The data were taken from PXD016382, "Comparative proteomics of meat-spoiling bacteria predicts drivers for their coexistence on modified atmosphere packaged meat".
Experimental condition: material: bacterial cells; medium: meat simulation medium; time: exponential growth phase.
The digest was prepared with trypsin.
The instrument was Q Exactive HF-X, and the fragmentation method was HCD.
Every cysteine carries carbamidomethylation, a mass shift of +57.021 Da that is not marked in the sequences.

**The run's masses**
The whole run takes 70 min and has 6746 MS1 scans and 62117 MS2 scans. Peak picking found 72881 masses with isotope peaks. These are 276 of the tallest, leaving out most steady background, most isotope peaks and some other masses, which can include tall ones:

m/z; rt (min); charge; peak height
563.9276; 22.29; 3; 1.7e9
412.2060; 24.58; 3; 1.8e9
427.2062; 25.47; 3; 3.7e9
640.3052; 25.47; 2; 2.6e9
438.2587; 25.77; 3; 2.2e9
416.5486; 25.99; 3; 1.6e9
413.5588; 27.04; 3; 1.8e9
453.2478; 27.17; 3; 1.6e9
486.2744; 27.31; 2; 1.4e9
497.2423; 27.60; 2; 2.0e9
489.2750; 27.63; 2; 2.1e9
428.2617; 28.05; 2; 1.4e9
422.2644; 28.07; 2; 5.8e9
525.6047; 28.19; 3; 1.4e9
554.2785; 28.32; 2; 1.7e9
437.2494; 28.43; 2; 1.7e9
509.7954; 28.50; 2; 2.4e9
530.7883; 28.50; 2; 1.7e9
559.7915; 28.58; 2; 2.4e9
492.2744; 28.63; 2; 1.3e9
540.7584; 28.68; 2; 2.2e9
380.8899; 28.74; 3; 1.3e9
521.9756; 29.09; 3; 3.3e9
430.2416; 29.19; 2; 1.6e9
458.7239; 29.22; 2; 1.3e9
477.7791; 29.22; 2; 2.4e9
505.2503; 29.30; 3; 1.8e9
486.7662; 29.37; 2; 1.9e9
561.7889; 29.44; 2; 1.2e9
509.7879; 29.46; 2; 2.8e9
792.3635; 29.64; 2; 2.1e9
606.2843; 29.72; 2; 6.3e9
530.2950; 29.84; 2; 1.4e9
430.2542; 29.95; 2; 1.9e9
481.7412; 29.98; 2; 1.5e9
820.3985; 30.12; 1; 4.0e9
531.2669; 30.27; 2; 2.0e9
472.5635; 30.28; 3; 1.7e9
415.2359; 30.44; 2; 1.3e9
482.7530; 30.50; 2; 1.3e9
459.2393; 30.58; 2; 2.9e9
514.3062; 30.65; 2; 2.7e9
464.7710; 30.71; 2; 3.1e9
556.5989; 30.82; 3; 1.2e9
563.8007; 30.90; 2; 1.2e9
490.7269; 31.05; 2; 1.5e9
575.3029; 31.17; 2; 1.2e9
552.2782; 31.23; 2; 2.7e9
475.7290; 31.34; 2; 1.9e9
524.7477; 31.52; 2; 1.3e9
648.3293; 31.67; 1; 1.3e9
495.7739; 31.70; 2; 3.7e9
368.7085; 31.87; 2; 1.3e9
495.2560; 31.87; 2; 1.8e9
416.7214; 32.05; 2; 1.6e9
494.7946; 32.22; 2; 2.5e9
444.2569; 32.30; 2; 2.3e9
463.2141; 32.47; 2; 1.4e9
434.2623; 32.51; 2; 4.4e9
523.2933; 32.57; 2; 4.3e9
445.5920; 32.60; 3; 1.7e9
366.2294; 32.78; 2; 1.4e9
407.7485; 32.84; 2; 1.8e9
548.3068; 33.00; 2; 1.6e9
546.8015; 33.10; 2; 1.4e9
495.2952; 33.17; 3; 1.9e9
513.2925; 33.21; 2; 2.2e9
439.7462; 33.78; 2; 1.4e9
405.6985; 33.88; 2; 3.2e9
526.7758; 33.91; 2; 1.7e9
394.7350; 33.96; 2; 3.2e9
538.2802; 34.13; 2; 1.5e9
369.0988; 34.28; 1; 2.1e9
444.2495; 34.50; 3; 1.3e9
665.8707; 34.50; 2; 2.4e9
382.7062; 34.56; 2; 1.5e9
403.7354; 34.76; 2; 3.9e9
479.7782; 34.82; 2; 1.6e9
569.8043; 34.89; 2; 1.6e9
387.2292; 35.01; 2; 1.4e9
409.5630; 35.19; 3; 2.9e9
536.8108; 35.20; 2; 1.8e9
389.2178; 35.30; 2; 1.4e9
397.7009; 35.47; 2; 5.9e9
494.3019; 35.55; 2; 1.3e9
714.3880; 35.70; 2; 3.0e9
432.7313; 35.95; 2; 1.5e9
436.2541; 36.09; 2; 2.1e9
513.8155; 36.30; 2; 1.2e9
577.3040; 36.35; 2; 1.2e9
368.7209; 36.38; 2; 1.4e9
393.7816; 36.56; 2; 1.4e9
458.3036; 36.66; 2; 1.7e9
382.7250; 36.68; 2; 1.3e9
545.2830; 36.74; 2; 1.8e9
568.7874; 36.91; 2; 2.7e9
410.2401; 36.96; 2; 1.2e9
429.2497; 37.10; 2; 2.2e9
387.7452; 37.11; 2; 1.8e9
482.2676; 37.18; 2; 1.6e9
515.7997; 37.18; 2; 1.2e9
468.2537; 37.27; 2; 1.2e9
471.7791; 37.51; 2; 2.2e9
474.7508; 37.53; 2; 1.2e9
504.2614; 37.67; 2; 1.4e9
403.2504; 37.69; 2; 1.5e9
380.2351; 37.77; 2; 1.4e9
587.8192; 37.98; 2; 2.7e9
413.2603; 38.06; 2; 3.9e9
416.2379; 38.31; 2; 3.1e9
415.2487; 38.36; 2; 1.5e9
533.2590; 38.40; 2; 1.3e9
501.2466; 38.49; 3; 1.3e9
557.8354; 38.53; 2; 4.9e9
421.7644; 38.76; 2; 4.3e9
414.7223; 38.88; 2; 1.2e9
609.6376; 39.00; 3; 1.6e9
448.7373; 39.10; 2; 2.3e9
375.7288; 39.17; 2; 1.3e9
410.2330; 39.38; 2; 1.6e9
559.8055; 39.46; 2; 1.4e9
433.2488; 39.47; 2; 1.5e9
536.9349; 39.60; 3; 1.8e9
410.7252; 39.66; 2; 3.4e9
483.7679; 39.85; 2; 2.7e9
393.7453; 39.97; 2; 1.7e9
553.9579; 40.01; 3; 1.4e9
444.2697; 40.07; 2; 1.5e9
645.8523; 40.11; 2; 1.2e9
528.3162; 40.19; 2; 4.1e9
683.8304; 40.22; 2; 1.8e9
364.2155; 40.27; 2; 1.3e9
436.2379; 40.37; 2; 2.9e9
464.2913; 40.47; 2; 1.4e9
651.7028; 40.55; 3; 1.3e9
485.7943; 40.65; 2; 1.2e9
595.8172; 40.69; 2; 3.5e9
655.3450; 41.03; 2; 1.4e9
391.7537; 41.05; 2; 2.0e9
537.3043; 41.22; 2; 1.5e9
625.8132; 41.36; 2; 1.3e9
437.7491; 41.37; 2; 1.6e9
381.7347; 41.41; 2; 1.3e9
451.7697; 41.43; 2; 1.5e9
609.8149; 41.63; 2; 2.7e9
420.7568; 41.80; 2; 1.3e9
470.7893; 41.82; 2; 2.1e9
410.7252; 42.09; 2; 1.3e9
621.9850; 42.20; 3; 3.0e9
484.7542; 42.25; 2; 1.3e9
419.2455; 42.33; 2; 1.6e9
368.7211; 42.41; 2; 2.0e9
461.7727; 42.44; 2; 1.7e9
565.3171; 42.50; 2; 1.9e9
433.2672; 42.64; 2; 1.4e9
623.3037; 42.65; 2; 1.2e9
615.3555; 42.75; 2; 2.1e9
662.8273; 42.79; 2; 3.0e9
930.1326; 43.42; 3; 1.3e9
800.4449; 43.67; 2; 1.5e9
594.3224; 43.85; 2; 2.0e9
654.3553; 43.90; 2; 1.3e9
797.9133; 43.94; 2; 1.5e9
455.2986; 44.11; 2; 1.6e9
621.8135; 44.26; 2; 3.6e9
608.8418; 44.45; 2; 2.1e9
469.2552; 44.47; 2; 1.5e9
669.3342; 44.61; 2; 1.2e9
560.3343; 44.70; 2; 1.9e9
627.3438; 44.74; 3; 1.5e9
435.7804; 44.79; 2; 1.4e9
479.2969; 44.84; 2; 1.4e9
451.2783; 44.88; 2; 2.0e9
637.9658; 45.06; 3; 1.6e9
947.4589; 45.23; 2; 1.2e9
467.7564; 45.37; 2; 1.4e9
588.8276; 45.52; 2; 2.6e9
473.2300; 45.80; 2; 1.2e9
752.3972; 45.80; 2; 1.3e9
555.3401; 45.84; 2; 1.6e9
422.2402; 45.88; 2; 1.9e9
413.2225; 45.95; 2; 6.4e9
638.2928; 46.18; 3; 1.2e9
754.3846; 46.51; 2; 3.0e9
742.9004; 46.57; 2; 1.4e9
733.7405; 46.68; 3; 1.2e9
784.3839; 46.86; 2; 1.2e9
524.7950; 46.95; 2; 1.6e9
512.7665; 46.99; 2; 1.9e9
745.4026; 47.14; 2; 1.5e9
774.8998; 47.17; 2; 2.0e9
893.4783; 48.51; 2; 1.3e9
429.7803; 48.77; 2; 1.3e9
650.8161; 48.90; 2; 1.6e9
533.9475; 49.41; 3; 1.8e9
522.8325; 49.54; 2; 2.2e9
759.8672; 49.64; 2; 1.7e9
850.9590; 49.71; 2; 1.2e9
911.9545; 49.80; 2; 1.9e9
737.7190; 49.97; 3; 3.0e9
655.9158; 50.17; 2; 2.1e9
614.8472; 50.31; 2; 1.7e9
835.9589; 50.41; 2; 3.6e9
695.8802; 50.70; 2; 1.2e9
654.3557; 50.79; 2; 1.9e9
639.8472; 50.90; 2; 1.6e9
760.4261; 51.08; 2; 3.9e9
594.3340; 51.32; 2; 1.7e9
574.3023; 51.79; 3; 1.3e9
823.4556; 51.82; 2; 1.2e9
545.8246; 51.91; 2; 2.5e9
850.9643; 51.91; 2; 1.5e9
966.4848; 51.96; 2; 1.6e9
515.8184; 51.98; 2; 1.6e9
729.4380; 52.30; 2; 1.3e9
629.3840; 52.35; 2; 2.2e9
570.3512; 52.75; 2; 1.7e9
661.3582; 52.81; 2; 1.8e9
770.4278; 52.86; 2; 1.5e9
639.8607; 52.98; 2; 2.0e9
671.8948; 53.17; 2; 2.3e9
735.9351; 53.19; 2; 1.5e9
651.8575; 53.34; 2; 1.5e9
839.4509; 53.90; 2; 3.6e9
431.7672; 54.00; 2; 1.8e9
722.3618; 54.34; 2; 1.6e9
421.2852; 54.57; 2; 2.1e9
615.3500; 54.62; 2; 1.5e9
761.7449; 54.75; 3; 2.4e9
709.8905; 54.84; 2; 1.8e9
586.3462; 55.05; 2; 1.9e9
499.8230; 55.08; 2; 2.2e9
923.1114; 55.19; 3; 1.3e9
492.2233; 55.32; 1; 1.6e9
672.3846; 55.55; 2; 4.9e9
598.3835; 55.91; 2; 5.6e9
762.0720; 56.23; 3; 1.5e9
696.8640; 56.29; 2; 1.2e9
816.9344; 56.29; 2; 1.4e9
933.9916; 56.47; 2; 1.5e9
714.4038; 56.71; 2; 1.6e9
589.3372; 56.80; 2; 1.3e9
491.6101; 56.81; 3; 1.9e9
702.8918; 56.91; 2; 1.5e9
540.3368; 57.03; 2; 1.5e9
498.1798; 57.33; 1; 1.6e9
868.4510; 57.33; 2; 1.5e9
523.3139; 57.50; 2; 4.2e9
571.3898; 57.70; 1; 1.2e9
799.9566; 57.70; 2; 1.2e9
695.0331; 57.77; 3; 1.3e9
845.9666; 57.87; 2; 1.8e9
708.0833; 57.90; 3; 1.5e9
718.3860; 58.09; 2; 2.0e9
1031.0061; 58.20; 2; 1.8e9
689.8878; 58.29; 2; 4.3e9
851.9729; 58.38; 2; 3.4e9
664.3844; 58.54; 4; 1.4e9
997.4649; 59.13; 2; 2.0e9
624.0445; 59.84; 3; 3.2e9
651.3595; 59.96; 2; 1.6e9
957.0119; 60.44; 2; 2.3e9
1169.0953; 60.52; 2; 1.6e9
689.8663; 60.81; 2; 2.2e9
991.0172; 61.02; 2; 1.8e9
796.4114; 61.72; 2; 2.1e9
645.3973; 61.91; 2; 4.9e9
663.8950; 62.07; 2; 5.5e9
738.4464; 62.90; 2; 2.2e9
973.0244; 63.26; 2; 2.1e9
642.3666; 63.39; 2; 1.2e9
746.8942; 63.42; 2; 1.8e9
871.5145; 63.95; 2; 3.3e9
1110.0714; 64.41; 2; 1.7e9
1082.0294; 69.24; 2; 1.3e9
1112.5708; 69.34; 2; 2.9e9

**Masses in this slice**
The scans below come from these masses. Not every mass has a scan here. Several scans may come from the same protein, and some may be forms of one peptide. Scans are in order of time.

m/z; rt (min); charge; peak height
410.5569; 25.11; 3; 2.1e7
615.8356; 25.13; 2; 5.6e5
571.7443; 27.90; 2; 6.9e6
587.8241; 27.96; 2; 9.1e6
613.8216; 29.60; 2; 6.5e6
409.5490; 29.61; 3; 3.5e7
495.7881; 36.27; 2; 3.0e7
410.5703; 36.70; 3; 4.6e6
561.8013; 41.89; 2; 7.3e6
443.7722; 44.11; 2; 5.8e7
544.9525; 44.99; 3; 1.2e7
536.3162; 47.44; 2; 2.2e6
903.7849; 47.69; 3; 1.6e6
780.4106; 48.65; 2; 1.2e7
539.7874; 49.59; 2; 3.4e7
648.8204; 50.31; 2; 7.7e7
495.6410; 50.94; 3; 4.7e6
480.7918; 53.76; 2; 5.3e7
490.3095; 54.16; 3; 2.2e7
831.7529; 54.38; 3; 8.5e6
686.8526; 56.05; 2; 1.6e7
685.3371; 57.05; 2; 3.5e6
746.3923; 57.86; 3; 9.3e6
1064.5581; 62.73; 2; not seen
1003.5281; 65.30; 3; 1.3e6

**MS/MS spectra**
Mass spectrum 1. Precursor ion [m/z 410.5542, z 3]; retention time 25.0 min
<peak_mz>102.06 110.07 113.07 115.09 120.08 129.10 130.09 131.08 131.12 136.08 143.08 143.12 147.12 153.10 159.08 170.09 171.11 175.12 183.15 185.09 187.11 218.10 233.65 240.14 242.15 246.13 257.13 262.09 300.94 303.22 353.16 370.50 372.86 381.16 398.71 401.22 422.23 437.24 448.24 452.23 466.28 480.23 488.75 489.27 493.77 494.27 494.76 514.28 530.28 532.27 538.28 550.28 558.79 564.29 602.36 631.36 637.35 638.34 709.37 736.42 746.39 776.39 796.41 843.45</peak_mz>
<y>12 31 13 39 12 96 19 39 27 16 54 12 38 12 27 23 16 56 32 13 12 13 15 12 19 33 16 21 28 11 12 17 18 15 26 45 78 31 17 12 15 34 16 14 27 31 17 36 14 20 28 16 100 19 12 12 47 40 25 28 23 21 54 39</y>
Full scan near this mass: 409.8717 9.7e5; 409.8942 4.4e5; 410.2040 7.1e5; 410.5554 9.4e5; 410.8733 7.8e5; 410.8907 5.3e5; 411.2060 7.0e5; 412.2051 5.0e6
Marked peaks: 102.06 -> E immonium | 110.07 -> H immonium | 143.12 -> a2 | 153.10 -> b2-H2O | 171.11 -> b2 | 175.12 -> y1 | 242.15 -> b3 | 372.86 -> y10+++ | 381.16 -> internal-GADH | 401.22 -> y3 | 437.24 -> y7++ | 494.76 -> y8++ | 530.28 -> y9++ | 538.28 -> y4 | 550.28 -> y10-NH3++ | 558.79 -> y10++ | 637.35 -> y5 | 736.42 -> y6
Peptide: IGADHVVHPER
ID confidence: high, 90%
From: TrkA family potassium uptake protein (CKN69_11330, A0A2R8A1I4)

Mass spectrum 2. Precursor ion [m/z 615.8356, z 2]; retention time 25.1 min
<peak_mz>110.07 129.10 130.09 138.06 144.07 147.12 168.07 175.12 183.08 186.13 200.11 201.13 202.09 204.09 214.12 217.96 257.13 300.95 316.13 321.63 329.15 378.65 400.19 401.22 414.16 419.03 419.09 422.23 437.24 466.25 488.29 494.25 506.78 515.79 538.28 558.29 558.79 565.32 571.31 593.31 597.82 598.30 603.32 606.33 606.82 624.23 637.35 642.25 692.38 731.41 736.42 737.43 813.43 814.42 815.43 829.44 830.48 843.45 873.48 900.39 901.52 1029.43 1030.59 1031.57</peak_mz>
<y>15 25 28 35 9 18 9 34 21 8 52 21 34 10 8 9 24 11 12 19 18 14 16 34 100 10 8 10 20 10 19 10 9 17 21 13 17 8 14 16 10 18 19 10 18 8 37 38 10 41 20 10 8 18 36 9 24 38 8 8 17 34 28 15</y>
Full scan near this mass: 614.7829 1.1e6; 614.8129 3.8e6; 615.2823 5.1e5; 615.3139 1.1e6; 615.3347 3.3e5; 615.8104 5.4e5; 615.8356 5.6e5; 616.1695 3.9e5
Marked peaks: 110.07 -> H immonium | 175.12 -> y1 | 401.22 -> y3 | 437.24 -> y7++ | 494.25 -> b5 | 538.28 -> y4 | 558.79 -> y10++ | 565.32 -> a6 | 593.31 -> b6 | 606.33 -> precursor-H2O++ | 606.82 -> precursor-NH3++ | 637.35 -> y5 | 692.38 -> b7 | 736.42 -> y6 | 829.44 -> b8 | 873.48 -> y7
Peptide: IGADHVVHPER picked at isotope +1
ID confidence: very high, 99%
From: TrkA family potassium uptake protein (CKN69_11330, A0A2R8A1I4)

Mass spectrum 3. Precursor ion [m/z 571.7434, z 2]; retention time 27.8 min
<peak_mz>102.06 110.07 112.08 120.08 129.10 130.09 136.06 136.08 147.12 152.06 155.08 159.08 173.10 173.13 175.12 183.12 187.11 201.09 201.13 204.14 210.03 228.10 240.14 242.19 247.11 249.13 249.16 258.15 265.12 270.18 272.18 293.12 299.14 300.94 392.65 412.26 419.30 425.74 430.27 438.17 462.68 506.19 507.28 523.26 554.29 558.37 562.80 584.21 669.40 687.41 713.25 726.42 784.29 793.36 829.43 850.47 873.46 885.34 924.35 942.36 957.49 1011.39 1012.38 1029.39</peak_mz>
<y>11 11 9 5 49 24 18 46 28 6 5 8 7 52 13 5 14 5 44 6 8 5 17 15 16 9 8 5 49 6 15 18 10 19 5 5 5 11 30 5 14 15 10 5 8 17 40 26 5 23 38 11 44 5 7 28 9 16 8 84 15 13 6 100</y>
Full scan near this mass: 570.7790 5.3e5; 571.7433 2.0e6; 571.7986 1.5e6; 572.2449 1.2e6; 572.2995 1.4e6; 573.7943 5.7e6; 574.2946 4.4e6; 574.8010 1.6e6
Marked peaks: -
Peptide: not identified

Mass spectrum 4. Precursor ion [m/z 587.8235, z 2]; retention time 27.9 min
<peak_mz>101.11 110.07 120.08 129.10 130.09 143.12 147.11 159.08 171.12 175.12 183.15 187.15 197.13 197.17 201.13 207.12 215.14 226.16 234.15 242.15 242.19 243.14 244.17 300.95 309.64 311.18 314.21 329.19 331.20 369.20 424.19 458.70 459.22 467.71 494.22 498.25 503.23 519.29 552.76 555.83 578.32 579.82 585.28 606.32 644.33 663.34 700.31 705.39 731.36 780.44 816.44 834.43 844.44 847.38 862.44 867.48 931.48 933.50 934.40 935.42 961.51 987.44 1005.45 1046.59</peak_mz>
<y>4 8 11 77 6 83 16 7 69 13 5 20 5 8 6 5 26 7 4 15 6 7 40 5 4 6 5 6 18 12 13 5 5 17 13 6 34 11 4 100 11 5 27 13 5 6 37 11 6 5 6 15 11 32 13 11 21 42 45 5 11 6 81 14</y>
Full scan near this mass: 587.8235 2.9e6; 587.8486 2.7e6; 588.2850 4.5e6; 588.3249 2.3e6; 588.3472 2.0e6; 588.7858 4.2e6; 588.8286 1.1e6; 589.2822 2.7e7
Marked peaks: 101.11 -> K immonium | 129.10 -> y1-H2O | 130.09 -> y1-NH3 | 147.11 -> y1 | 226.16 -> y2-H2O | 244.17 -> y2 | 309.64 -> b5++ | 331.20 -> y3 | 555.83 -> precursor-CH4SO++ | 731.36 -> b6 | 780.44 -> b7-CH4SO | 844.44 -> b7 | 867.48 -> b8-CH4SO | 931.48 -> b8 | 961.51 -> y8
Peptide: RGQEM(ox)IISPK
ID confidence: high, 90%
From: TrkA family potassium uptake protein (CKN69_11330, A0A2R8A1I4)
Looks chimeric with: AVASFDSEGHR/2 at m/z 588.28, with 171.12 -> b2 | 175.12 -> y1 | 242.15 -> b3 | 329.19 -> b4 | 369.20 -> y3 | 498.25 -> y4 | 585.28 -> y5 | 700.31 -> y6 | 847.38 -> y7 | 1005.45 -> y9

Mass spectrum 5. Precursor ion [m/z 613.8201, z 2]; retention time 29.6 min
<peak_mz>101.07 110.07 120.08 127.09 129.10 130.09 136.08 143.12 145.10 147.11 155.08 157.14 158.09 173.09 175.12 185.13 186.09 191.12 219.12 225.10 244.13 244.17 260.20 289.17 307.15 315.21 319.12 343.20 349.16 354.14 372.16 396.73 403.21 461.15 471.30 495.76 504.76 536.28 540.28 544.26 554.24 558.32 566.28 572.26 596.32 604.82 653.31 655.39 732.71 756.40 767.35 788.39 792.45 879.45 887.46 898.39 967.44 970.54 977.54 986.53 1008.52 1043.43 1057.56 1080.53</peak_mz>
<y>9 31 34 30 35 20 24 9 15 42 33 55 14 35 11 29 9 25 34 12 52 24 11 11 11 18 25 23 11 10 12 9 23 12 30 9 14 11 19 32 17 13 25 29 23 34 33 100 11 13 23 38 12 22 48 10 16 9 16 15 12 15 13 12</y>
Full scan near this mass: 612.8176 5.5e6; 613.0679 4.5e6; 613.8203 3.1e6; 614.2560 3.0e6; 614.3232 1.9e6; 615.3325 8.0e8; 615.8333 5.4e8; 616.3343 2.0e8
Marked peaks: 110.07 -> H immonium | 120.08 -> F immonium | 129.10 -> y1-H2O | 130.09 -> y1-NH3 | 147.11 -> y1 | 191.12 -> a2 | 219.12 -> b2 | 260.20 -> y2 | 354.14 -> internal-ESH | 396.73 -> y7++ | 471.30 -> y4 | 495.76 -> y9-H2O++ | 504.76 -> y9++ | 540.28 -> y10++ | 544.26 -> a5 | 554.24 -> b5-H2O | 572.26 -> b5 | 655.39 -> y6 | 792.45 -> y7 | 967.44 -> b9 | 1008.52 -> y9 | 1080.53 -> b10
Peptide: FAESHPSPNLK
ID confidence: very high, 99%
From: Alpha/beta hydrolase (CKN69_11045, A0A7Z8G432)

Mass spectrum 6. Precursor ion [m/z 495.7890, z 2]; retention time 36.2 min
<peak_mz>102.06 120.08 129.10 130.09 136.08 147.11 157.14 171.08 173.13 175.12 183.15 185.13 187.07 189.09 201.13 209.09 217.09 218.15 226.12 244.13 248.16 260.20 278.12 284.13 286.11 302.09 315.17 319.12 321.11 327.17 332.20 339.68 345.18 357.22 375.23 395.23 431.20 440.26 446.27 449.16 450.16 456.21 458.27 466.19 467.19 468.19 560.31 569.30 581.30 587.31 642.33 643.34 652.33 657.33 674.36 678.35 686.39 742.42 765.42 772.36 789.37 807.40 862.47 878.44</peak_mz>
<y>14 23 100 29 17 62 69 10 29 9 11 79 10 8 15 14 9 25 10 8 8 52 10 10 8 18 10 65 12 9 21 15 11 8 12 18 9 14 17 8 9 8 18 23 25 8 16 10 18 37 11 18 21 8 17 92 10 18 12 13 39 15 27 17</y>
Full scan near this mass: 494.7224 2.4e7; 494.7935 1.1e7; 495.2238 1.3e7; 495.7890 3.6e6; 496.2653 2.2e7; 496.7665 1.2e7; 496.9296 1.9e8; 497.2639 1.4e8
Marked peaks: 120.08 -> F immonium | 175.12 -> y1 | 652.33 -> y5 | 765.42 -> y6 | 862.47 -> y7
Peptide: KPIFAVCR
ID confidence: high, 90%
From: Gamma-glutamyl-gamma-aminobutyrate hydrolase family protein (MX635_10130, A0AAW8RAF9)

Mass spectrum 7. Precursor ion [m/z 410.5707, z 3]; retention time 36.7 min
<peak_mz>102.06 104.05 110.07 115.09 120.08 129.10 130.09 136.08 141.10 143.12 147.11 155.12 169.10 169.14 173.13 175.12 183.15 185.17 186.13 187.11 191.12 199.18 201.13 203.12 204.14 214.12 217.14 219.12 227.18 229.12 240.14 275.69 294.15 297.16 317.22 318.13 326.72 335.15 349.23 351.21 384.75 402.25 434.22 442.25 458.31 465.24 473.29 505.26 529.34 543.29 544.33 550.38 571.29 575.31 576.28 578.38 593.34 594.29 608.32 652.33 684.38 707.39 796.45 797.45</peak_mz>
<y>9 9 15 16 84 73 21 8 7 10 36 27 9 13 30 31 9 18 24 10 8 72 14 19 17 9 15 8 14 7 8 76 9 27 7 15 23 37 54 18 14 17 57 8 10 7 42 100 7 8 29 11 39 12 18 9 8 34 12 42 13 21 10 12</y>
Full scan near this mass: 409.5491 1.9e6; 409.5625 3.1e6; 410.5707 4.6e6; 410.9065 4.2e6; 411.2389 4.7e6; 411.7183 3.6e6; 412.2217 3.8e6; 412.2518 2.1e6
Marked peaks: 120.08 -> F immonium | 175.12 -> y1 | 240.14 -> b2 | 318.13 -> y2-NH3 | 335.15 -> y2 | 351.21 -> b3-NH3 | 434.22 -> y3 | 505.26 -> y4 | 652.33 -> y5
Peptide: (pyro)-QKKPIFAVCR
ID confidence: very high, 99%
From: Gamma-glutamyl-gamma-aminobutyrate hydrolase family protein (MX635_10130, A0AAW8RAF9)
Looks chimeric with: ERVGELAANIR/3 at m/z 409.90, with 402.25 -> y3 | 442.25 -> b4 | 473.29 -> y4 | 544.33 -> y5 | 571.29 -> b5 | 684.38 -> b6

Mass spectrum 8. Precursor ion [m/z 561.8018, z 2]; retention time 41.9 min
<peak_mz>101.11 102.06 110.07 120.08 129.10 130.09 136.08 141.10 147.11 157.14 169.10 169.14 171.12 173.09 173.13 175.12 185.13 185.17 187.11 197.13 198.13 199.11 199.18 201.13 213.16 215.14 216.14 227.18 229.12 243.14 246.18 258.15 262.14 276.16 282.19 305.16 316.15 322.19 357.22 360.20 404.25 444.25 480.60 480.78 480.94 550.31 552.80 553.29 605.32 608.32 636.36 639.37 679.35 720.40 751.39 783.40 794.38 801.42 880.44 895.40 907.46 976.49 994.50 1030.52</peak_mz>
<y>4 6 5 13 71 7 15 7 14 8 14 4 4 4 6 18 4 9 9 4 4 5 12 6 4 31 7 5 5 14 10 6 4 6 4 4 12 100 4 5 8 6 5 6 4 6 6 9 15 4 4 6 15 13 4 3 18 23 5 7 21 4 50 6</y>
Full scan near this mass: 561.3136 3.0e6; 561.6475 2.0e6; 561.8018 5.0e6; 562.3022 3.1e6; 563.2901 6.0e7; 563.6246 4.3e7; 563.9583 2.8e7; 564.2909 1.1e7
Marked peaks: 101.11 -> a1 | 102.06 -> E immonium | 120.08 -> F immonium | 175.12 -> y1 | 198.13 -> b2-H2O | 199.11 -> b2-NH3 | 216.14 -> b2 | 305.16 -> y2-NH3 | 316.15 -> internal-SLD | 322.19 -> y2 | 444.25 -> b4 | 550.31 -> y4 | 552.80 -> precursor-H2O++ | 553.29 -> precursor-NH3++ | 679.35 -> y5 | 783.40 -> b7-H2O | 794.38 -> y6 | 801.42 -> b7 | 907.46 -> y7 | 976.49 -> y8-H2O | 994.50 -> y8
Peptide: KSLDELDFR
ID confidence: very high, 99%
From: TrkA family potassium uptake protein (CKN69_11330, A0A2R8A1I4)

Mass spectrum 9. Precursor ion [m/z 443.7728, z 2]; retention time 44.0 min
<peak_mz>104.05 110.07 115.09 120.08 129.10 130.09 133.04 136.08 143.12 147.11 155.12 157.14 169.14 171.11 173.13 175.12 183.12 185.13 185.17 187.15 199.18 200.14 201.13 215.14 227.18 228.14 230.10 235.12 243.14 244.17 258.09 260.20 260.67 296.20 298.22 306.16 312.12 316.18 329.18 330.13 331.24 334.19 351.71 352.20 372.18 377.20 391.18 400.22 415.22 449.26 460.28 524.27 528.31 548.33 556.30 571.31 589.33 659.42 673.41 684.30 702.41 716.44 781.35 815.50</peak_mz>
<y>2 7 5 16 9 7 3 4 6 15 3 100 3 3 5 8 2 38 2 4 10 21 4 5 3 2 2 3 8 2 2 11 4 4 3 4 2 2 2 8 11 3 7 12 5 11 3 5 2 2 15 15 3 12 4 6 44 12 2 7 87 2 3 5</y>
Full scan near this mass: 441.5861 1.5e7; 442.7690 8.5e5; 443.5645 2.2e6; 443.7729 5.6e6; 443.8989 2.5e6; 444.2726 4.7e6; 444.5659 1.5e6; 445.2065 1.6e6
Marked peaks: 129.10 -> y1-H2O | 130.09 -> y1-NH3 | 147.11 -> y1 | 157.14 -> a2 | 185.13 -> b2 | 199.18 -> internal-LI-CO | 227.18 -> internal-LI | 243.14 -> internal-IE | 260.20 -> y2 | 298.22 -> b3 | 312.12 -> internal-EEA-H2O | 330.13 -> internal-EEA | 331.24 -> y3 | 351.71 -> y6++ | 372.18 -> internal-IEE | 460.28 -> y4 | 528.31 -> a5 | 556.30 -> b5 | 571.31 -> y5-H2O | 589.33 -> y5 | 702.41 -> y6 | 815.50 -> y7
Peptide: ALIEEALK
ID confidence: very high, 99%
From: Gamma-glutamyl-gamma-aminobutyrate hydrolase family protein (MX635_10130, A0AAW8RAF9)
Looks chimeric with: TLHPVPCFAMR/3 at m/z 443.57, with 175.12 -> y1 | 215.14 -> b2 | 306.16 -> y2 | 352.20 -> b3 | 377.20 -> y3 | 449.26 -> b4 | 524.27 -> y4 | 548.33 -> b5 | 684.30 -> y5 | 781.35 -> y6

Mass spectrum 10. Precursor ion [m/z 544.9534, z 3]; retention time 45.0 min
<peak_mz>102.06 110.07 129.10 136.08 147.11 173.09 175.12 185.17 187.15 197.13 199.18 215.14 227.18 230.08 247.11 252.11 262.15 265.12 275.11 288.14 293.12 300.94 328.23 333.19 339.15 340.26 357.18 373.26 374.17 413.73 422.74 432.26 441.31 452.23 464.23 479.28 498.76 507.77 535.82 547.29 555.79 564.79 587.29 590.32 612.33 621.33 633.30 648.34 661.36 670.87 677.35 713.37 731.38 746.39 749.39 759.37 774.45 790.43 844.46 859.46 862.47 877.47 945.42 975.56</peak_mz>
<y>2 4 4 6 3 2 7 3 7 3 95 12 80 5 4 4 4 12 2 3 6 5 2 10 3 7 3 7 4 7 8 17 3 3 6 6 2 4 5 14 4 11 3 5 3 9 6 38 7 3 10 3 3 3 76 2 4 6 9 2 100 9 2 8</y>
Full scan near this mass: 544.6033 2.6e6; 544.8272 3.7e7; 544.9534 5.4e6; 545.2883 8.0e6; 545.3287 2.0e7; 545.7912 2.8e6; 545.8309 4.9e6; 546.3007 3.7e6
Marked peaks: 102.06 -> a1 | 110.07 -> H immonium | 136.08 -> Y immonium | 175.12 -> y1 | 262.15 -> y2 | 265.12 -> a2 | 275.11 -> b2-H2O | 293.12 -> b2 | 333.19 -> y3 | 374.17 -> b3-H2O | 464.23 -> y4 | 498.76 -> y10-H2O++ | 507.77 -> y10++ | 555.79 -> y12-H2O++ | 564.79 -> y12++ | 612.33 -> y13-H2O++ | 621.33 -> y13++ | 670.87 -> y14++ | 677.35 -> y7 | 790.43 -> y8 | 859.46 -> y9-H2O | 877.47 -> y9
Peptide: EYVIGGHSLGGVMASR
ID confidence: very high, 99%
From: a variant or close relative of Alpha/beta hydrolase (CKN69_11045, A0A7Z8G432)
Looks chimeric with: LLLTTDVASR/2 at m/z 544.83, with 227.18 -> b2 | 340.26 -> b3 | 432.26 -> y4 | 441.31 -> b4 | 547.29 -> y5 | 648.34 -> y6 | 749.39 -> y7 | 862.47 -> y8 | 975.56 -> y9

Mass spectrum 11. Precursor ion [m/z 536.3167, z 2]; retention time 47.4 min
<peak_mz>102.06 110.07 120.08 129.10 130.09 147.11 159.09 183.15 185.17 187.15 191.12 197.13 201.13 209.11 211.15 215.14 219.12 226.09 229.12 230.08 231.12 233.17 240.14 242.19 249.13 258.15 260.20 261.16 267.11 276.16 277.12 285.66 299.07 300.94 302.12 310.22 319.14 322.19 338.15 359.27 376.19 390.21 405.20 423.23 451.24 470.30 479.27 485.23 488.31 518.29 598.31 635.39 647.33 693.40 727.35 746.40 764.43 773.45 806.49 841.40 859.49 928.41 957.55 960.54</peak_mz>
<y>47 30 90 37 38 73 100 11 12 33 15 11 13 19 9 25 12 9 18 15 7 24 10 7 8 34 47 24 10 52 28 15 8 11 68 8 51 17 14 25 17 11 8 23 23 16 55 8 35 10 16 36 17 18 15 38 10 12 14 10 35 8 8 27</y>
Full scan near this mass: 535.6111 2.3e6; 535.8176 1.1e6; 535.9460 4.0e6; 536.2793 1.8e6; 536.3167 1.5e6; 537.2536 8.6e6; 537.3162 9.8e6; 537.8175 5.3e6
Marked peaks: 130.09 -> y1-NH3 | 147.11 -> y1 | 230.08 -> b2 | 359.27 -> y3 | 470.30 -> y4-H2O | 488.31 -> y4
Peptide: DNIQLEIVK
ID confidence: very low, 30%
From: Lipoprotein (MX635_09735, A0AAW8RGB3), if the peptide is right

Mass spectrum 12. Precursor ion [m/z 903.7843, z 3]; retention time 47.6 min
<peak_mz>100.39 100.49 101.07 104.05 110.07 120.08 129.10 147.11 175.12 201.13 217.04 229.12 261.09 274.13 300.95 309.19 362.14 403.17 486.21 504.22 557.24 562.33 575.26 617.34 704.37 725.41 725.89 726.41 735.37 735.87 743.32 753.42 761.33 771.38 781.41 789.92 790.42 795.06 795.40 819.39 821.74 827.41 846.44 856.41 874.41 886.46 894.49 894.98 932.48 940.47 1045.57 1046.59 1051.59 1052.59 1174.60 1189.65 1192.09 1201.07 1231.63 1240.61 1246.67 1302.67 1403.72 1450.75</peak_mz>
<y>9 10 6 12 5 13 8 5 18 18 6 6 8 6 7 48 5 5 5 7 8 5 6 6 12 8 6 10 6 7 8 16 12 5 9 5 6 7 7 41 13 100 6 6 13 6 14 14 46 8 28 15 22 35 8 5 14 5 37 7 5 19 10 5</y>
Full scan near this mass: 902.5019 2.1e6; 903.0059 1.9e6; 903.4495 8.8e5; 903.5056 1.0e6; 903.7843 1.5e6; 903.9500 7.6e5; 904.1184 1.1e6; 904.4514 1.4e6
Marked peaks: 101.07 -> Q immonium | 110.07 -> H immonium | 120.08 -> F immonium | 129.10 -> y1-H2O | 147.11 -> y1 | 201.13 -> a2 | 229.12 -> b2 | 795.06 -> y23+++ | 827.41 -> y24+++ | 940.47 -> y9 | 1192.09 -> y23++ | 1231.63 -> b11 | 1240.61 -> y24++
Peptide: DLPPTTTYQTITGGNHAGFGSYGPQK picked at isotope +1
ID confidence: low, 50%
From: Alpha/beta hydrolase (CKN69_11045, A0A7Z8G432), if the peptide is right

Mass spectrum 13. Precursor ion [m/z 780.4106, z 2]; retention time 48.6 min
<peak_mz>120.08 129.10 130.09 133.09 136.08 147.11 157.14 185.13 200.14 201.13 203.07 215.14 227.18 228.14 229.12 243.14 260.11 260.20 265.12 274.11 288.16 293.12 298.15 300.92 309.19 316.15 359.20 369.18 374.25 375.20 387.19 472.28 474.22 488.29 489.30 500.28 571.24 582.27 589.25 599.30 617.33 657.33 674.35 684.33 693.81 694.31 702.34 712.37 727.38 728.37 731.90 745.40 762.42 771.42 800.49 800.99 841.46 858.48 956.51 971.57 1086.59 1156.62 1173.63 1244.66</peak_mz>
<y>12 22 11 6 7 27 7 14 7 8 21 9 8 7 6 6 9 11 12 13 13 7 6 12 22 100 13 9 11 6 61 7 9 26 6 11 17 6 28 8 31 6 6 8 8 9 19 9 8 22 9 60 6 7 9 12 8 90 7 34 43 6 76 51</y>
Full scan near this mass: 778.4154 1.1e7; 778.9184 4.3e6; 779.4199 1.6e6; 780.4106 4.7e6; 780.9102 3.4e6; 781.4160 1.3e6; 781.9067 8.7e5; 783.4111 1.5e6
Marked peaks: 129.10 -> y1-H2O | 130.09 -> y1-NH3 | 147.11 -> y1 | 157.14 -> internal-IA-CO | 185.13 -> internal-IA | 200.14 -> internal-NI-CO | 201.13 -> internal-DI-CO | 203.07 -> b2 | 227.18 -> internal-II | 228.14 -> internal-NI | 229.12 -> internal-DI | 260.20 -> y2 | 274.11 -> internal-ASD | 288.16 -> a3 | 298.15 -> b3-H2O | 316.15 -> b3 | 359.20 -> a4 | 369.18 -> b4-H2O | 374.25 -> y3 | 387.19 -> b4 | 474.22 -> b5 | 488.29 -> y4 | 571.24 -> b6-H2O | 589.25 -> b6 | 617.33 -> y5 | 684.33 -> b7-H2O | 702.34 -> b7 | 727.38 -> y6-H2O | 728.37 -> y6-NH3 | 745.40 -> y6 | 841.46 -> y7-NH3 | 858.48 -> y7 | 971.57 -> y8 | 1086.59 -> y9 | 1173.63 -> y10 | 1244.66 -> y11
Peptide: SDIASDIIQENNIK
ID confidence: very high, 99%
From: Alpha/beta hydrolase (CKN69_11045, A0A7Z8G432)

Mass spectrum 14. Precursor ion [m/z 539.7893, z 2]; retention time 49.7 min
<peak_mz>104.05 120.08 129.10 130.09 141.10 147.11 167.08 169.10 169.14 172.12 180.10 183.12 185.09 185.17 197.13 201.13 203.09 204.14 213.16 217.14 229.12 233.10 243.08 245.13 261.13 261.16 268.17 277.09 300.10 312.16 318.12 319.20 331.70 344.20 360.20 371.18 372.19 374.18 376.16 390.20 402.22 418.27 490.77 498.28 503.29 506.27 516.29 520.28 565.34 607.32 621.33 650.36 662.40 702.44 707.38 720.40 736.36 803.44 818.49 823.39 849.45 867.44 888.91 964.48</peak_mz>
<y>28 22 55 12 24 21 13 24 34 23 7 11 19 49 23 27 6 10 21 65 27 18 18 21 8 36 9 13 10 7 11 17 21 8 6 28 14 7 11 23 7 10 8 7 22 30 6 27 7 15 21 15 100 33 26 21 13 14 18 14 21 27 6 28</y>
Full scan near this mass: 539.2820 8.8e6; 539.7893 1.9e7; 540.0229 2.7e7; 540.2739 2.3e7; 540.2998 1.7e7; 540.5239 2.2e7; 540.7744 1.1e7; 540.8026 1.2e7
Marked peaks: 104.05 -> M immonium | 120.08 -> F immonium | 129.10 -> y1-H2O | 130.09 -> y1-NH3 | 147.11 -> y1 | 201.13 -> y2-NH3 | 233.10 -> a2 | 243.08 -> b2-H2O | 300.10 -> b3-H2O | 318.12 -> b3 | 319.20 -> y3 | 331.70 -> y6++ | 344.20 -> internal-VPF | 418.27 -> y4 | 516.29 -> internal-PFVTA | 565.34 -> y5 | 662.40 -> y6 | 818.49 -> y8
Peptide: EMGVPFVTAK
ID confidence: very high, 99%
From: TrkA family potassium uptake protein (CKN69_11330, A0A2R8A1I4)
Looks chimeric with: IDLDTPFEK/2 at m/z 539.28, with 229.12 -> b2 | 520.28 -> y4 | 621.33 -> y5 | 736.36 -> y6 | 849.45 -> y7 | 964.48 -> y8

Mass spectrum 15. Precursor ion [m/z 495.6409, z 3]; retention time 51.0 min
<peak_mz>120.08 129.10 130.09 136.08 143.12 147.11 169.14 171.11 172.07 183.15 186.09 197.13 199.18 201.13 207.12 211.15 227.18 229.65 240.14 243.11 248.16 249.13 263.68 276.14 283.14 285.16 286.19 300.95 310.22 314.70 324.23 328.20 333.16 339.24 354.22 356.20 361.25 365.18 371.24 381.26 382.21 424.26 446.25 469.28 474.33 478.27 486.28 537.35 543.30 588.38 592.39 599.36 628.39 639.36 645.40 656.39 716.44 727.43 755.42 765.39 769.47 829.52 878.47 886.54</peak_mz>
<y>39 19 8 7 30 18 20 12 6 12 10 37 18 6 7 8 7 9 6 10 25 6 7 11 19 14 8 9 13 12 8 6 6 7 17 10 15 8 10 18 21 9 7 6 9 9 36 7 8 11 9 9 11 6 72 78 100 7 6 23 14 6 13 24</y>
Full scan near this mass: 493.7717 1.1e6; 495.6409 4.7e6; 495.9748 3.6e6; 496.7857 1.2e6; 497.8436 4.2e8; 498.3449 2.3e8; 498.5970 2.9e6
Marked peaks: 129.10 -> y1-H2O | 130.09 -> y1-NH3 | 143.12 -> internal-IG-CO | 147.11 -> y1 | 171.11 -> internal-IG | 172.07 -> internal-GN | 183.15 -> internal-PI-CO | 199.18 -> internal-II-CO | 211.15 -> internal-PI | 227.18 -> internal-II | 243.11 -> internal-AGN | 248.16 -> y2 | 276.14 -> b2 | 285.16 -> internal-GNL | 324.23 -> internal-PII | 339.24 -> internal-KPI | 356.20 -> internal-IAGN | 361.25 -> y3 | 381.26 -> internal-PIIG | 474.33 -> y4 | 486.28 -> b4 | 588.38 -> y5 | 592.39 -> b6-CH4SO | 599.36 -> b5 | 628.39 -> a6 | 639.36 -> b6-NH3 | 645.40 -> y6 | 656.39 -> b6 | 716.44 -> y7 | 769.47 -> b7 | 829.52 -> y8 | 886.54 -> y9
Peptide: M(ox)KPIIGIAGNLLTK
ID confidence: very high, 99%
From: Gamma-glutamyl-gamma-aminobutyrate hydrolase family protein (MX635_10130, A0AAW8RAF9)

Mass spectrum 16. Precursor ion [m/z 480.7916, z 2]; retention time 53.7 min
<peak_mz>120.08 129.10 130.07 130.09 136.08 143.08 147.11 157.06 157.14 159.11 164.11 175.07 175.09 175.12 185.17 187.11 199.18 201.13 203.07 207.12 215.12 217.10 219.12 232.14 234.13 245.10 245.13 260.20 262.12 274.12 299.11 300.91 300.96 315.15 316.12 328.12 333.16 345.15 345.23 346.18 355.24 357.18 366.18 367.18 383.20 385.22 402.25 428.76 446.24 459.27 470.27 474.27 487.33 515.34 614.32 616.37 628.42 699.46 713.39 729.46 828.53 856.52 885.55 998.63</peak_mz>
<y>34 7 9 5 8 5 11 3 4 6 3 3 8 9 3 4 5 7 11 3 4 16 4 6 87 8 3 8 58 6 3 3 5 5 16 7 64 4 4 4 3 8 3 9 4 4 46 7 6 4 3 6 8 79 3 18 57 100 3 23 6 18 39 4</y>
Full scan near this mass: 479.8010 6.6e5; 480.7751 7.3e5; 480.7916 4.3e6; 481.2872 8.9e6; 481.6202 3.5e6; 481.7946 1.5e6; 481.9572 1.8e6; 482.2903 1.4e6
Marked peaks: 120.08 -> F immonium | 175.12 -> y1 | 215.12 -> y2-NH3 | 219.12 -> internal-FA | 232.14 -> y2 | 234.13 -> a2 | 245.10 -> b2-NH3 | 262.12 -> b2 | 315.15 -> b3-H2O | 333.16 -> b3 | 345.23 -> y3 | 355.24 -> internal-AIIG | 385.22 -> y4-NH3 | 402.25 -> y4 | 446.24 -> b4 | 515.34 -> y5 | 628.42 -> y6 | 699.46 -> y7
Peptide: NFAIIGLGR
ID confidence: very high, 99%
From: TrkA family potassium uptake protein (CKN69_11330, A0A2R8A1I4)

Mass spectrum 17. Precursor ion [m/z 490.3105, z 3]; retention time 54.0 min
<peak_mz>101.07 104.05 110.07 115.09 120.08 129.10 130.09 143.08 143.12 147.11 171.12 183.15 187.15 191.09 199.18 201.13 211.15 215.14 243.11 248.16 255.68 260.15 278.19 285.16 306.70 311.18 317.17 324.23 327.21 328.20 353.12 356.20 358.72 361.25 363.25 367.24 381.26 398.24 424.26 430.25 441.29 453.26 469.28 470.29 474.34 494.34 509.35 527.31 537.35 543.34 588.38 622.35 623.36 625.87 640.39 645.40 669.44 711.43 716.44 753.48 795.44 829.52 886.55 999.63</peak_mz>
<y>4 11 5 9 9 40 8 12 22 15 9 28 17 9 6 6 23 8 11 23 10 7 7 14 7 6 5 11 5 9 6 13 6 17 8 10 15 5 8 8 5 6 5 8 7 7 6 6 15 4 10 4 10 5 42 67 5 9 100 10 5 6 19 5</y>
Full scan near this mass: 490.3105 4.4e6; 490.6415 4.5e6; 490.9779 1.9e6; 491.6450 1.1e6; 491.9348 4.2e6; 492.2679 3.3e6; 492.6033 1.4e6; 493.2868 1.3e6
Relative to scan 15, this peptide measures about 15.99 Da lighter. Shared peaks include scan 15's y2, y3, y4, y5, y6, y7, y8 and y9. Moved by the same mass: that scan's b2 to 260.15, b4 to 470.29, b6 to 640.39, b7 to 753.48.
Marked peaks: 104.05 -> M immonium | 129.10 -> y1-H2O | 130.09 -> y1-NH3 | 143.12 -> internal-IG-CO | 147.11 -> y1 | 171.12 -> internal-IG | 183.15 -> internal-PI-CO | 187.15 -> internal-LT-CO | 211.15 -> internal-PI | 215.14 -> internal-LT | 243.11 -> internal-AGN | 248.16 -> y2 | 260.15 -> b2 | 285.16 -> internal-GNL | 324.23 -> internal-PII | 356.20 -> internal-IAGN | 358.72 -> y7++ | 361.25 -> y3 | 381.26 -> internal-PIIG | 398.24 -> internal-GNLL | 453.26 -> b4-NH3 | 470.29 -> b4 | 474.34 -> y4 | 494.34 -> internal-PIIGI | 588.38 -> y5 | 623.36 -> b6-NH3 | 640.39 -> b6 | 645.40 -> y6 | 669.44 -> y13++ | 716.44 -> y7 | 753.48 -> b7 | 829.52 -> y8 | 886.55 -> y9 | 999.63 -> y10
Peptide: MKPIIGIAGNLLTK
ID confidence: very high, 99%
From: Gamma-glutamyl-gamma-aminobutyrate hydrolase family protein (MX635_10130, A0AAW8RAF9)

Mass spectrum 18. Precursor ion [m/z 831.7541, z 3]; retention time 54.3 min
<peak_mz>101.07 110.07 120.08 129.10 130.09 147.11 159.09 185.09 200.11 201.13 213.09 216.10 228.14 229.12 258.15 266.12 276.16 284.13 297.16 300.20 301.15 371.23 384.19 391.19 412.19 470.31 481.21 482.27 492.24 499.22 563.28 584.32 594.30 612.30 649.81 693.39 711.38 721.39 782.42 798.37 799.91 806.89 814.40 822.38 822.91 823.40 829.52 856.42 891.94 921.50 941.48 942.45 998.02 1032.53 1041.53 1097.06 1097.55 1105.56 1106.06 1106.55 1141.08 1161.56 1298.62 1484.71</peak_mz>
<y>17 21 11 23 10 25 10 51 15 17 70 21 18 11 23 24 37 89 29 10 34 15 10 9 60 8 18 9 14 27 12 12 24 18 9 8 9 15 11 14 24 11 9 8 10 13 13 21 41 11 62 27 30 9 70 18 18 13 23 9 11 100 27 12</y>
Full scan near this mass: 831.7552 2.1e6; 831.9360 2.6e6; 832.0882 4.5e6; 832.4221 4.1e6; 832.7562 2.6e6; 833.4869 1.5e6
Marked peaks: 101.07 -> Q immonium | 110.07 -> H immonium | 129.10 -> y1-H2O | 130.09 -> y1-NH3 | 147.11 -> y1 | 159.09 -> W immonium | 185.09 -> a2 | 200.11 -> internal-AQ | 201.13 -> internal-SI | 213.09 -> b2 | 216.10 -> internal-QS | 228.14 -> internal-VQ | 258.15 -> y2-H2O | 266.12 -> b3-H2O | 276.16 -> y2 | 284.13 -> b3 | 297.16 -> internal-PAQ | 300.20 -> internal-SIV | 301.15 -> internal-QAT | 371.23 -> internal-SIVA | 384.19 -> a4 | 391.19 -> y3 | 412.19 -> b4 | 481.21 -> b5-H2O | 492.24 -> y4 | 499.22 -> b5 | 563.28 -> y5 | 594.30 -> b6-H2O | 612.30 -> b6 | 649.81 -> y11++ | 711.38 -> b7 | 782.42 -> b8 | 798.37 -> y13-NH3++ | 806.89 -> y13++ | 822.38 -> y7 | 856.42 -> y14++ | 891.94 -> y15++ | 941.48 -> y16++ | 998.02 -> y17++ | 1032.53 -> y18-H2O++ | 1041.53 -> y18++ | 1105.56 -> y19++ | 1106.06 -> y19++ iso1 | 1141.08 -> y20++ | 1161.56 -> y10 | 1298.62 -> y11 | 1484.71 -> y12
Peptide: DPAQSIVAVQWHPELMQATDEK
ID confidence: very high, 99%
From: Gamma-glutamyl-gamma-aminobutyrate hydrolase family protein (MX635_10130, A0AAW8RAF9)

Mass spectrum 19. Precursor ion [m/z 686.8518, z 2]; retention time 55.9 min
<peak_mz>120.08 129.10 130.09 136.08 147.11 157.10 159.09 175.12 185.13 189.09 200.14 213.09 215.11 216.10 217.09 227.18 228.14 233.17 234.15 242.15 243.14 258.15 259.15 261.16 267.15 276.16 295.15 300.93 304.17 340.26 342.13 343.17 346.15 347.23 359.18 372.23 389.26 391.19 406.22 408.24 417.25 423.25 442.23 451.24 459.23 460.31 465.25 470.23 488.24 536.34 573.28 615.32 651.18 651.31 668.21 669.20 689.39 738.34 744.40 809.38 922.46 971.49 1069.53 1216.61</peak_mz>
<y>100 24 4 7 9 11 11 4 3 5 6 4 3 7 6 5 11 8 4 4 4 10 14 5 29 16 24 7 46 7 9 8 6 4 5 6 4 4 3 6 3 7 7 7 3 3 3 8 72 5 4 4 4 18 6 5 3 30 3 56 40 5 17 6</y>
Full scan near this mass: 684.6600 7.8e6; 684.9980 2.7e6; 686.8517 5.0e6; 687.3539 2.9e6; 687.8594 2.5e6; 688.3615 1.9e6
Marked peaks: 120.08 -> F immonium | 129.10 -> a2 | 130.09 -> y1-NH3 | 136.08 -> Y immonium | 147.11 -> y1 | 157.10 -> b2 | 185.13 -> internal-LA | 213.09 -> internal-PD | 233.17 -> internal-FL-CO | 258.15 -> y2-H2O | 261.16 -> internal-FL | 267.15 -> internal-FF-CO | 276.16 -> y2 | 295.15 -> internal-FF | 304.17 -> b3 | 342.13 -> internal-PDE | 391.19 -> y3 | 408.24 -> internal-FFL | 451.24 -> b4 | 470.23 -> y4-H2O | 488.24 -> y4 | 651.31 -> y5 | 738.34 -> y6 | 809.38 -> y7 | 922.46 -> y8 | 1069.53 -> y9 | 1216.61 -> y10
Peptide: GVFFLASYPDEK
ID confidence: very high, 99%
From: Alpha/beta hydrolase (CKN69_11045, A0A7Z8G432)

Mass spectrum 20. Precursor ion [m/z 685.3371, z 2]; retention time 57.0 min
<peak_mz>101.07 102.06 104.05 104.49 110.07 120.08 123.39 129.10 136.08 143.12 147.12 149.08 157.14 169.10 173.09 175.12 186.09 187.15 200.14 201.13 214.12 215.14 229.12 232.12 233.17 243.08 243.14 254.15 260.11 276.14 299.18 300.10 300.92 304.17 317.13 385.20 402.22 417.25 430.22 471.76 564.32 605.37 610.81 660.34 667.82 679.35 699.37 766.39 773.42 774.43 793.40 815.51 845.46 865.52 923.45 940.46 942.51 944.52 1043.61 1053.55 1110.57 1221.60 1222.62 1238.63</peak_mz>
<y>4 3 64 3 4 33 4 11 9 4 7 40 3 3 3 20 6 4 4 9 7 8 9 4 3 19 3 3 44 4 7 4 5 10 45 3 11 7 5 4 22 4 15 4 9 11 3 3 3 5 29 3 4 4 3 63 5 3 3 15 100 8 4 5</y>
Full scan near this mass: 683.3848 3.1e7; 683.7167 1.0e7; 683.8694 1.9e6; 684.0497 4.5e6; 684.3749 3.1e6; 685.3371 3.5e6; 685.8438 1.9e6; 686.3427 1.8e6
Marked peaks: 101.07 -> Q immonium | 102.06 -> E immonium | 104.05 -> M immonium | 120.08 -> F immonium | 175.12 -> y1 | 186.09 -> internal-QG | 215.14 -> internal-IE-CO | 232.12 -> a2 | 243.08 -> b2-NH3 | 243.14 -> internal-IE | 260.11 -> b2 | 299.18 -> internal-QGL | 300.10 -> b3-NH3 | 304.17 -> y2 | 317.13 -> b3 | 402.22 -> a4 | 417.25 -> y3 | 430.22 -> b4 | 564.32 -> y4 | 610.81 -> y10-H2O++ | 679.35 -> y5 | 793.40 -> y6 | 940.46 -> y7 | 1053.55 -> y8 | 1110.57 -> y9 | 1221.60 -> y10-NH3 | 1238.63 -> y10
Peptide: MQGLFNDFIER
ID confidence: high, 90%
From: Gamma-glutamyl-gamma-aminobutyrate hydrolase family protein (MX635_10130, A0AAW8RAF9)

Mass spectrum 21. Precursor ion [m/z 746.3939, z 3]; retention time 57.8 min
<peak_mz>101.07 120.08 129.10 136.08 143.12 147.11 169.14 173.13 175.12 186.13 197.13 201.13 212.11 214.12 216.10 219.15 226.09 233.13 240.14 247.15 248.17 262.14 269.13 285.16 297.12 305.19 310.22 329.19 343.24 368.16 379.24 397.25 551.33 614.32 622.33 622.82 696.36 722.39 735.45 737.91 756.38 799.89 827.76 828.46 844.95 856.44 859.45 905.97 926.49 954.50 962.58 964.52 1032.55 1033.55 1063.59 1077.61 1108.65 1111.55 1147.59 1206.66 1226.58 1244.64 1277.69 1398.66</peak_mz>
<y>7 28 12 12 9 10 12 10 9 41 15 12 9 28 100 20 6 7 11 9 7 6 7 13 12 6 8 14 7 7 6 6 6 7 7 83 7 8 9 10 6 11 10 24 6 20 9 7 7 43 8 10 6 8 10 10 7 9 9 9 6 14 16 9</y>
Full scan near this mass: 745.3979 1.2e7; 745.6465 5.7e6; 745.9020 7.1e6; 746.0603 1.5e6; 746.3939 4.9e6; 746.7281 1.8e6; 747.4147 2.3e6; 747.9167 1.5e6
Marked peaks: 175.12 -> y1 | 216.10 -> b2 | 310.22 -> internal-LPV | 329.19 -> b3 | 397.25 -> internal-PVLS | 756.38 -> y13++ | 799.89 -> y14++ | 856.44 -> y15++ | 859.45 -> y7 | 905.97 -> y16++ | 954.50 -> y17++ | 1111.55 -> y9 | 1226.58 -> y10 | 1398.66 -> y12
Peptide: TNLPVLSITADHDGVLNWDR picked at isotope +1
ID confidence: very high, 99%
From: Alpha/beta hydrolase (CKN69_11045, A0A7Z8G432)

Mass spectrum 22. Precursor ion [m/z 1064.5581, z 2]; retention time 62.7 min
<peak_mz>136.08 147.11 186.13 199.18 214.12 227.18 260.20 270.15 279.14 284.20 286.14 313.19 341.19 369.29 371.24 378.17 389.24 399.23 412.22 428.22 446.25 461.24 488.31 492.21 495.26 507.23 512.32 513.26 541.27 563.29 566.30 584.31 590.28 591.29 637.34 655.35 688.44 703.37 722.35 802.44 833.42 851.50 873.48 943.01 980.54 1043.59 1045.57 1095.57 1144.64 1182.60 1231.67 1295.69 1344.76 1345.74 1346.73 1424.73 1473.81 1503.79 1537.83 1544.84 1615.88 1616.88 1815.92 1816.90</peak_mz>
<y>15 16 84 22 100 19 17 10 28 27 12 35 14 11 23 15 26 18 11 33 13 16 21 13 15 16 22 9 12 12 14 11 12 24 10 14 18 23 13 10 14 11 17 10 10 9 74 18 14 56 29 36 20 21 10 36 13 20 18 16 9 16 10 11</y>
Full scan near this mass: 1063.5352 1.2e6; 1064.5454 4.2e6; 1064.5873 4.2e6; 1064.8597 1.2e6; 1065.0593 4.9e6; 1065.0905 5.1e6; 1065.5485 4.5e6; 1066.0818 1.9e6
Marked peaks: 136.08 -> Y immonium | 147.11 -> y1 | 186.13 -> a2 | 214.12 -> b2 | 260.20 -> y2 | 313.19 -> b3 | 371.24 -> y3-H2O | 378.17 -> internal-VDY | 389.24 -> y3 | 428.22 -> b4 | 488.31 -> y4 | 563.29 -> a5 | 591.29 -> b5 | 688.44 -> y6 | 833.42 -> b7 | 851.50 -> y7 | 980.54 -> y8 | 1095.57 -> y9 | 1182.60 -> y10 | 1295.69 -> y11 | 1424.73 -> y12 | 1537.83 -> y13 | 1815.92 -> y15
Peptide: NVVDYLELSDEYSLVELK
ID confidence: very high, 99%
From: TrkA family potassium uptake protein (CKN69_11330, A0A2R8A1I4)
Looks chimeric with: IIGIDLGTTNSAVAVLEGGEAK/2 at m/z 1064.59, with 227.18 -> b2 | 284.20 -> b3 | 461.24 -> y5 | 512.32 -> b5 | 590.28 -> y6 | 703.37 -> y7 | 802.44 -> y8 | 873.48 -> y9 | 1043.59 -> y11 | 1503.79 -> y16 | 1616.88 -> y17

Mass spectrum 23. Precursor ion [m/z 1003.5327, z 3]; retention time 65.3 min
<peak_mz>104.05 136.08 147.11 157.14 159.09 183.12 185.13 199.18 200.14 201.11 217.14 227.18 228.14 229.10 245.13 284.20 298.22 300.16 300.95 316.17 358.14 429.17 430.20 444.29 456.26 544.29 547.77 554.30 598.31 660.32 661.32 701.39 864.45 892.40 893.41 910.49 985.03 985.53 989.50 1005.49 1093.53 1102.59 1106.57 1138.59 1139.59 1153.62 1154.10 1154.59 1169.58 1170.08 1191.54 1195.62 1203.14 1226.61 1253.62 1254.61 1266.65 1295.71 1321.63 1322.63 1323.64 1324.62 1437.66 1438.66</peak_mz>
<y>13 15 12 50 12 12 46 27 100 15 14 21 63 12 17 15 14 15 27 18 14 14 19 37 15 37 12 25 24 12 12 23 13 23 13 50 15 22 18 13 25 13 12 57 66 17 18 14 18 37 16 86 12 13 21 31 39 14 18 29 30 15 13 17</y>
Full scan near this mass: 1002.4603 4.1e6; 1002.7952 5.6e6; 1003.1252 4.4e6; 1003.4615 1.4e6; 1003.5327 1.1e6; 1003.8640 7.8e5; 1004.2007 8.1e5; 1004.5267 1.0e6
Marked peaks: 136.08 -> Y immonium | 147.11 -> y1 | 444.29 -> y4 | 598.31 -> y11++ | 701.39 -> y7 | 864.45 -> y8 | 989.50 -> b9 | 1102.59 -> b10 | 1195.62 -> y11 | 1266.65 -> y12
Peptide: AYIDQIDGLLLAGGQDVAPSFYGAEPSLK
ID confidence: high, 90%
From: Gamma-glutamyl-gamma-aminobutyrate hydrolase family protein (MX635_10130, A0AAW8RAF9)

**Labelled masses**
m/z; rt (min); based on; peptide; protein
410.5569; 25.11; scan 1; IGADHVVHPER; TrkA family potassium uptake protein (A0A2R8A1I4)
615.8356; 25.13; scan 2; IGADHVVHPER picked at isotope +1; TrkA family potassium uptake protein (A0A2R8A1I4)
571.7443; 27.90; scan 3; unknown; -
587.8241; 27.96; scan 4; RGQEM(ox)IISPK; TrkA family potassium uptake protein (A0A2R8A1I4)
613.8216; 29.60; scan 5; FAESHPSPNLK; Alpha/beta hydrolase (A0A7Z8G432)
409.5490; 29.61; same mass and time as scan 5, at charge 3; FAESHPSPNLK; Alpha/beta hydrolase (A0A7Z8G432)
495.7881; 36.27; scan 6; KPIFAVCR; Gamma-glutamyl-gamma-aminobutyrate hydrolase family protein (A0AAW8RAF9)
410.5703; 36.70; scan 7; (pyro)-QKKPIFAVCR; Gamma-glutamyl-gamma-aminobutyrate hydrolase family protein (A0AAW8RAF9)
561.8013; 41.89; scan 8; KSLDELDFR; TrkA family potassium uptake protein (A0A2R8A1I4)
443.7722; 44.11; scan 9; ALIEEALK; Gamma-glutamyl-gamma-aminobutyrate hydrolase family protein (A0AAW8RAF9)
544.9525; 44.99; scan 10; EYVIGGHSLGGVMASR; a variant or close relative of Alpha/beta hydrolase (A0A7Z8G432)
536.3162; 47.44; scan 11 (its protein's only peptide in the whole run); DNIQLEIVK (only a guess); Lipoprotein (A0AAW8RGB3), if the peptide is right (rests on one peptide)
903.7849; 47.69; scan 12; DLPPTTTYQTITGGNHAGFGSYGPQK picked at isotope +1 (uncertain); Alpha/beta hydrolase (A0A7Z8G432), if the peptide is right
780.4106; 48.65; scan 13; SDIASDIIQENNIK; Alpha/beta hydrolase (A0A7Z8G432)
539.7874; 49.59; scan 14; EMGVPFVTAK; TrkA family potassium uptake protein (A0A2R8A1I4)
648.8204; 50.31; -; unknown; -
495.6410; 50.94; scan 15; M(ox)KPIIGIAGNLLTK; Gamma-glutamyl-gamma-aminobutyrate hydrolase family protein (A0AAW8RAF9)
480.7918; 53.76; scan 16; NFAIIGLGR; TrkA family potassium uptake protein (A0A2R8A1I4)
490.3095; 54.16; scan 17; MKPIIGIAGNLLTK; Gamma-glutamyl-gamma-aminobutyrate hydrolase family protein (A0AAW8RAF9)
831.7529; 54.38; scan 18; DPAQSIVAVQWHPELMQATDEK; Gamma-glutamyl-gamma-aminobutyrate hydrolase family protein (A0AAW8RAF9)
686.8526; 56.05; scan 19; GVFFLASYPDEK; Alpha/beta hydrolase (A0A7Z8G432)
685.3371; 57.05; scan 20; MQGLFNDFIER; Gamma-glutamyl-gamma-aminobutyrate hydrolase family protein (A0AAW8RAF9)
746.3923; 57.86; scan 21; TNLPVLSITADHDGVLNWDR picked at isotope +1; Alpha/beta hydrolase (A0A7Z8G432)
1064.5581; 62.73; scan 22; NVVDYLELSDEYSLVELK; TrkA family potassium uptake protein (A0A2R8A1I4)
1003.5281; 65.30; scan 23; AYIDQIDGLLLAGGQDVAPSFYGAEPSLK; Gamma-glutamyl-gamma-aminobutyrate hydrolase family protein (A0AAW8RAF9)

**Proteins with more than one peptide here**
- Scans 1, 2, 4, 8, 14, 16 and 22: 6 peptides of TrkA family potassium uptake protein (CKN69_11330, A0A2R8A1I4). These scans cover residues 4-12, 90-99, 112-122, 136-153, 162-170 and 182-191 of its 219 residues.
- Scans 5, 10, 13, 19 and 21: 5 peptides of Alpha/beta hydrolase (CKN69_11045, A0A7Z8G432) or of its close relatives. Scan 12 may belong here too.
- Scans 6, 7, 9, 15, 17, 18, 20 and 23: 7 peptides of Gamma-glutamyl-gamma-aminobutyrate hydrolase family protein (MX635_10130, A0AAW8RAF9). These scans cover residues 1-14, 55-83, 97-114 and 205-237 of its 240 residues.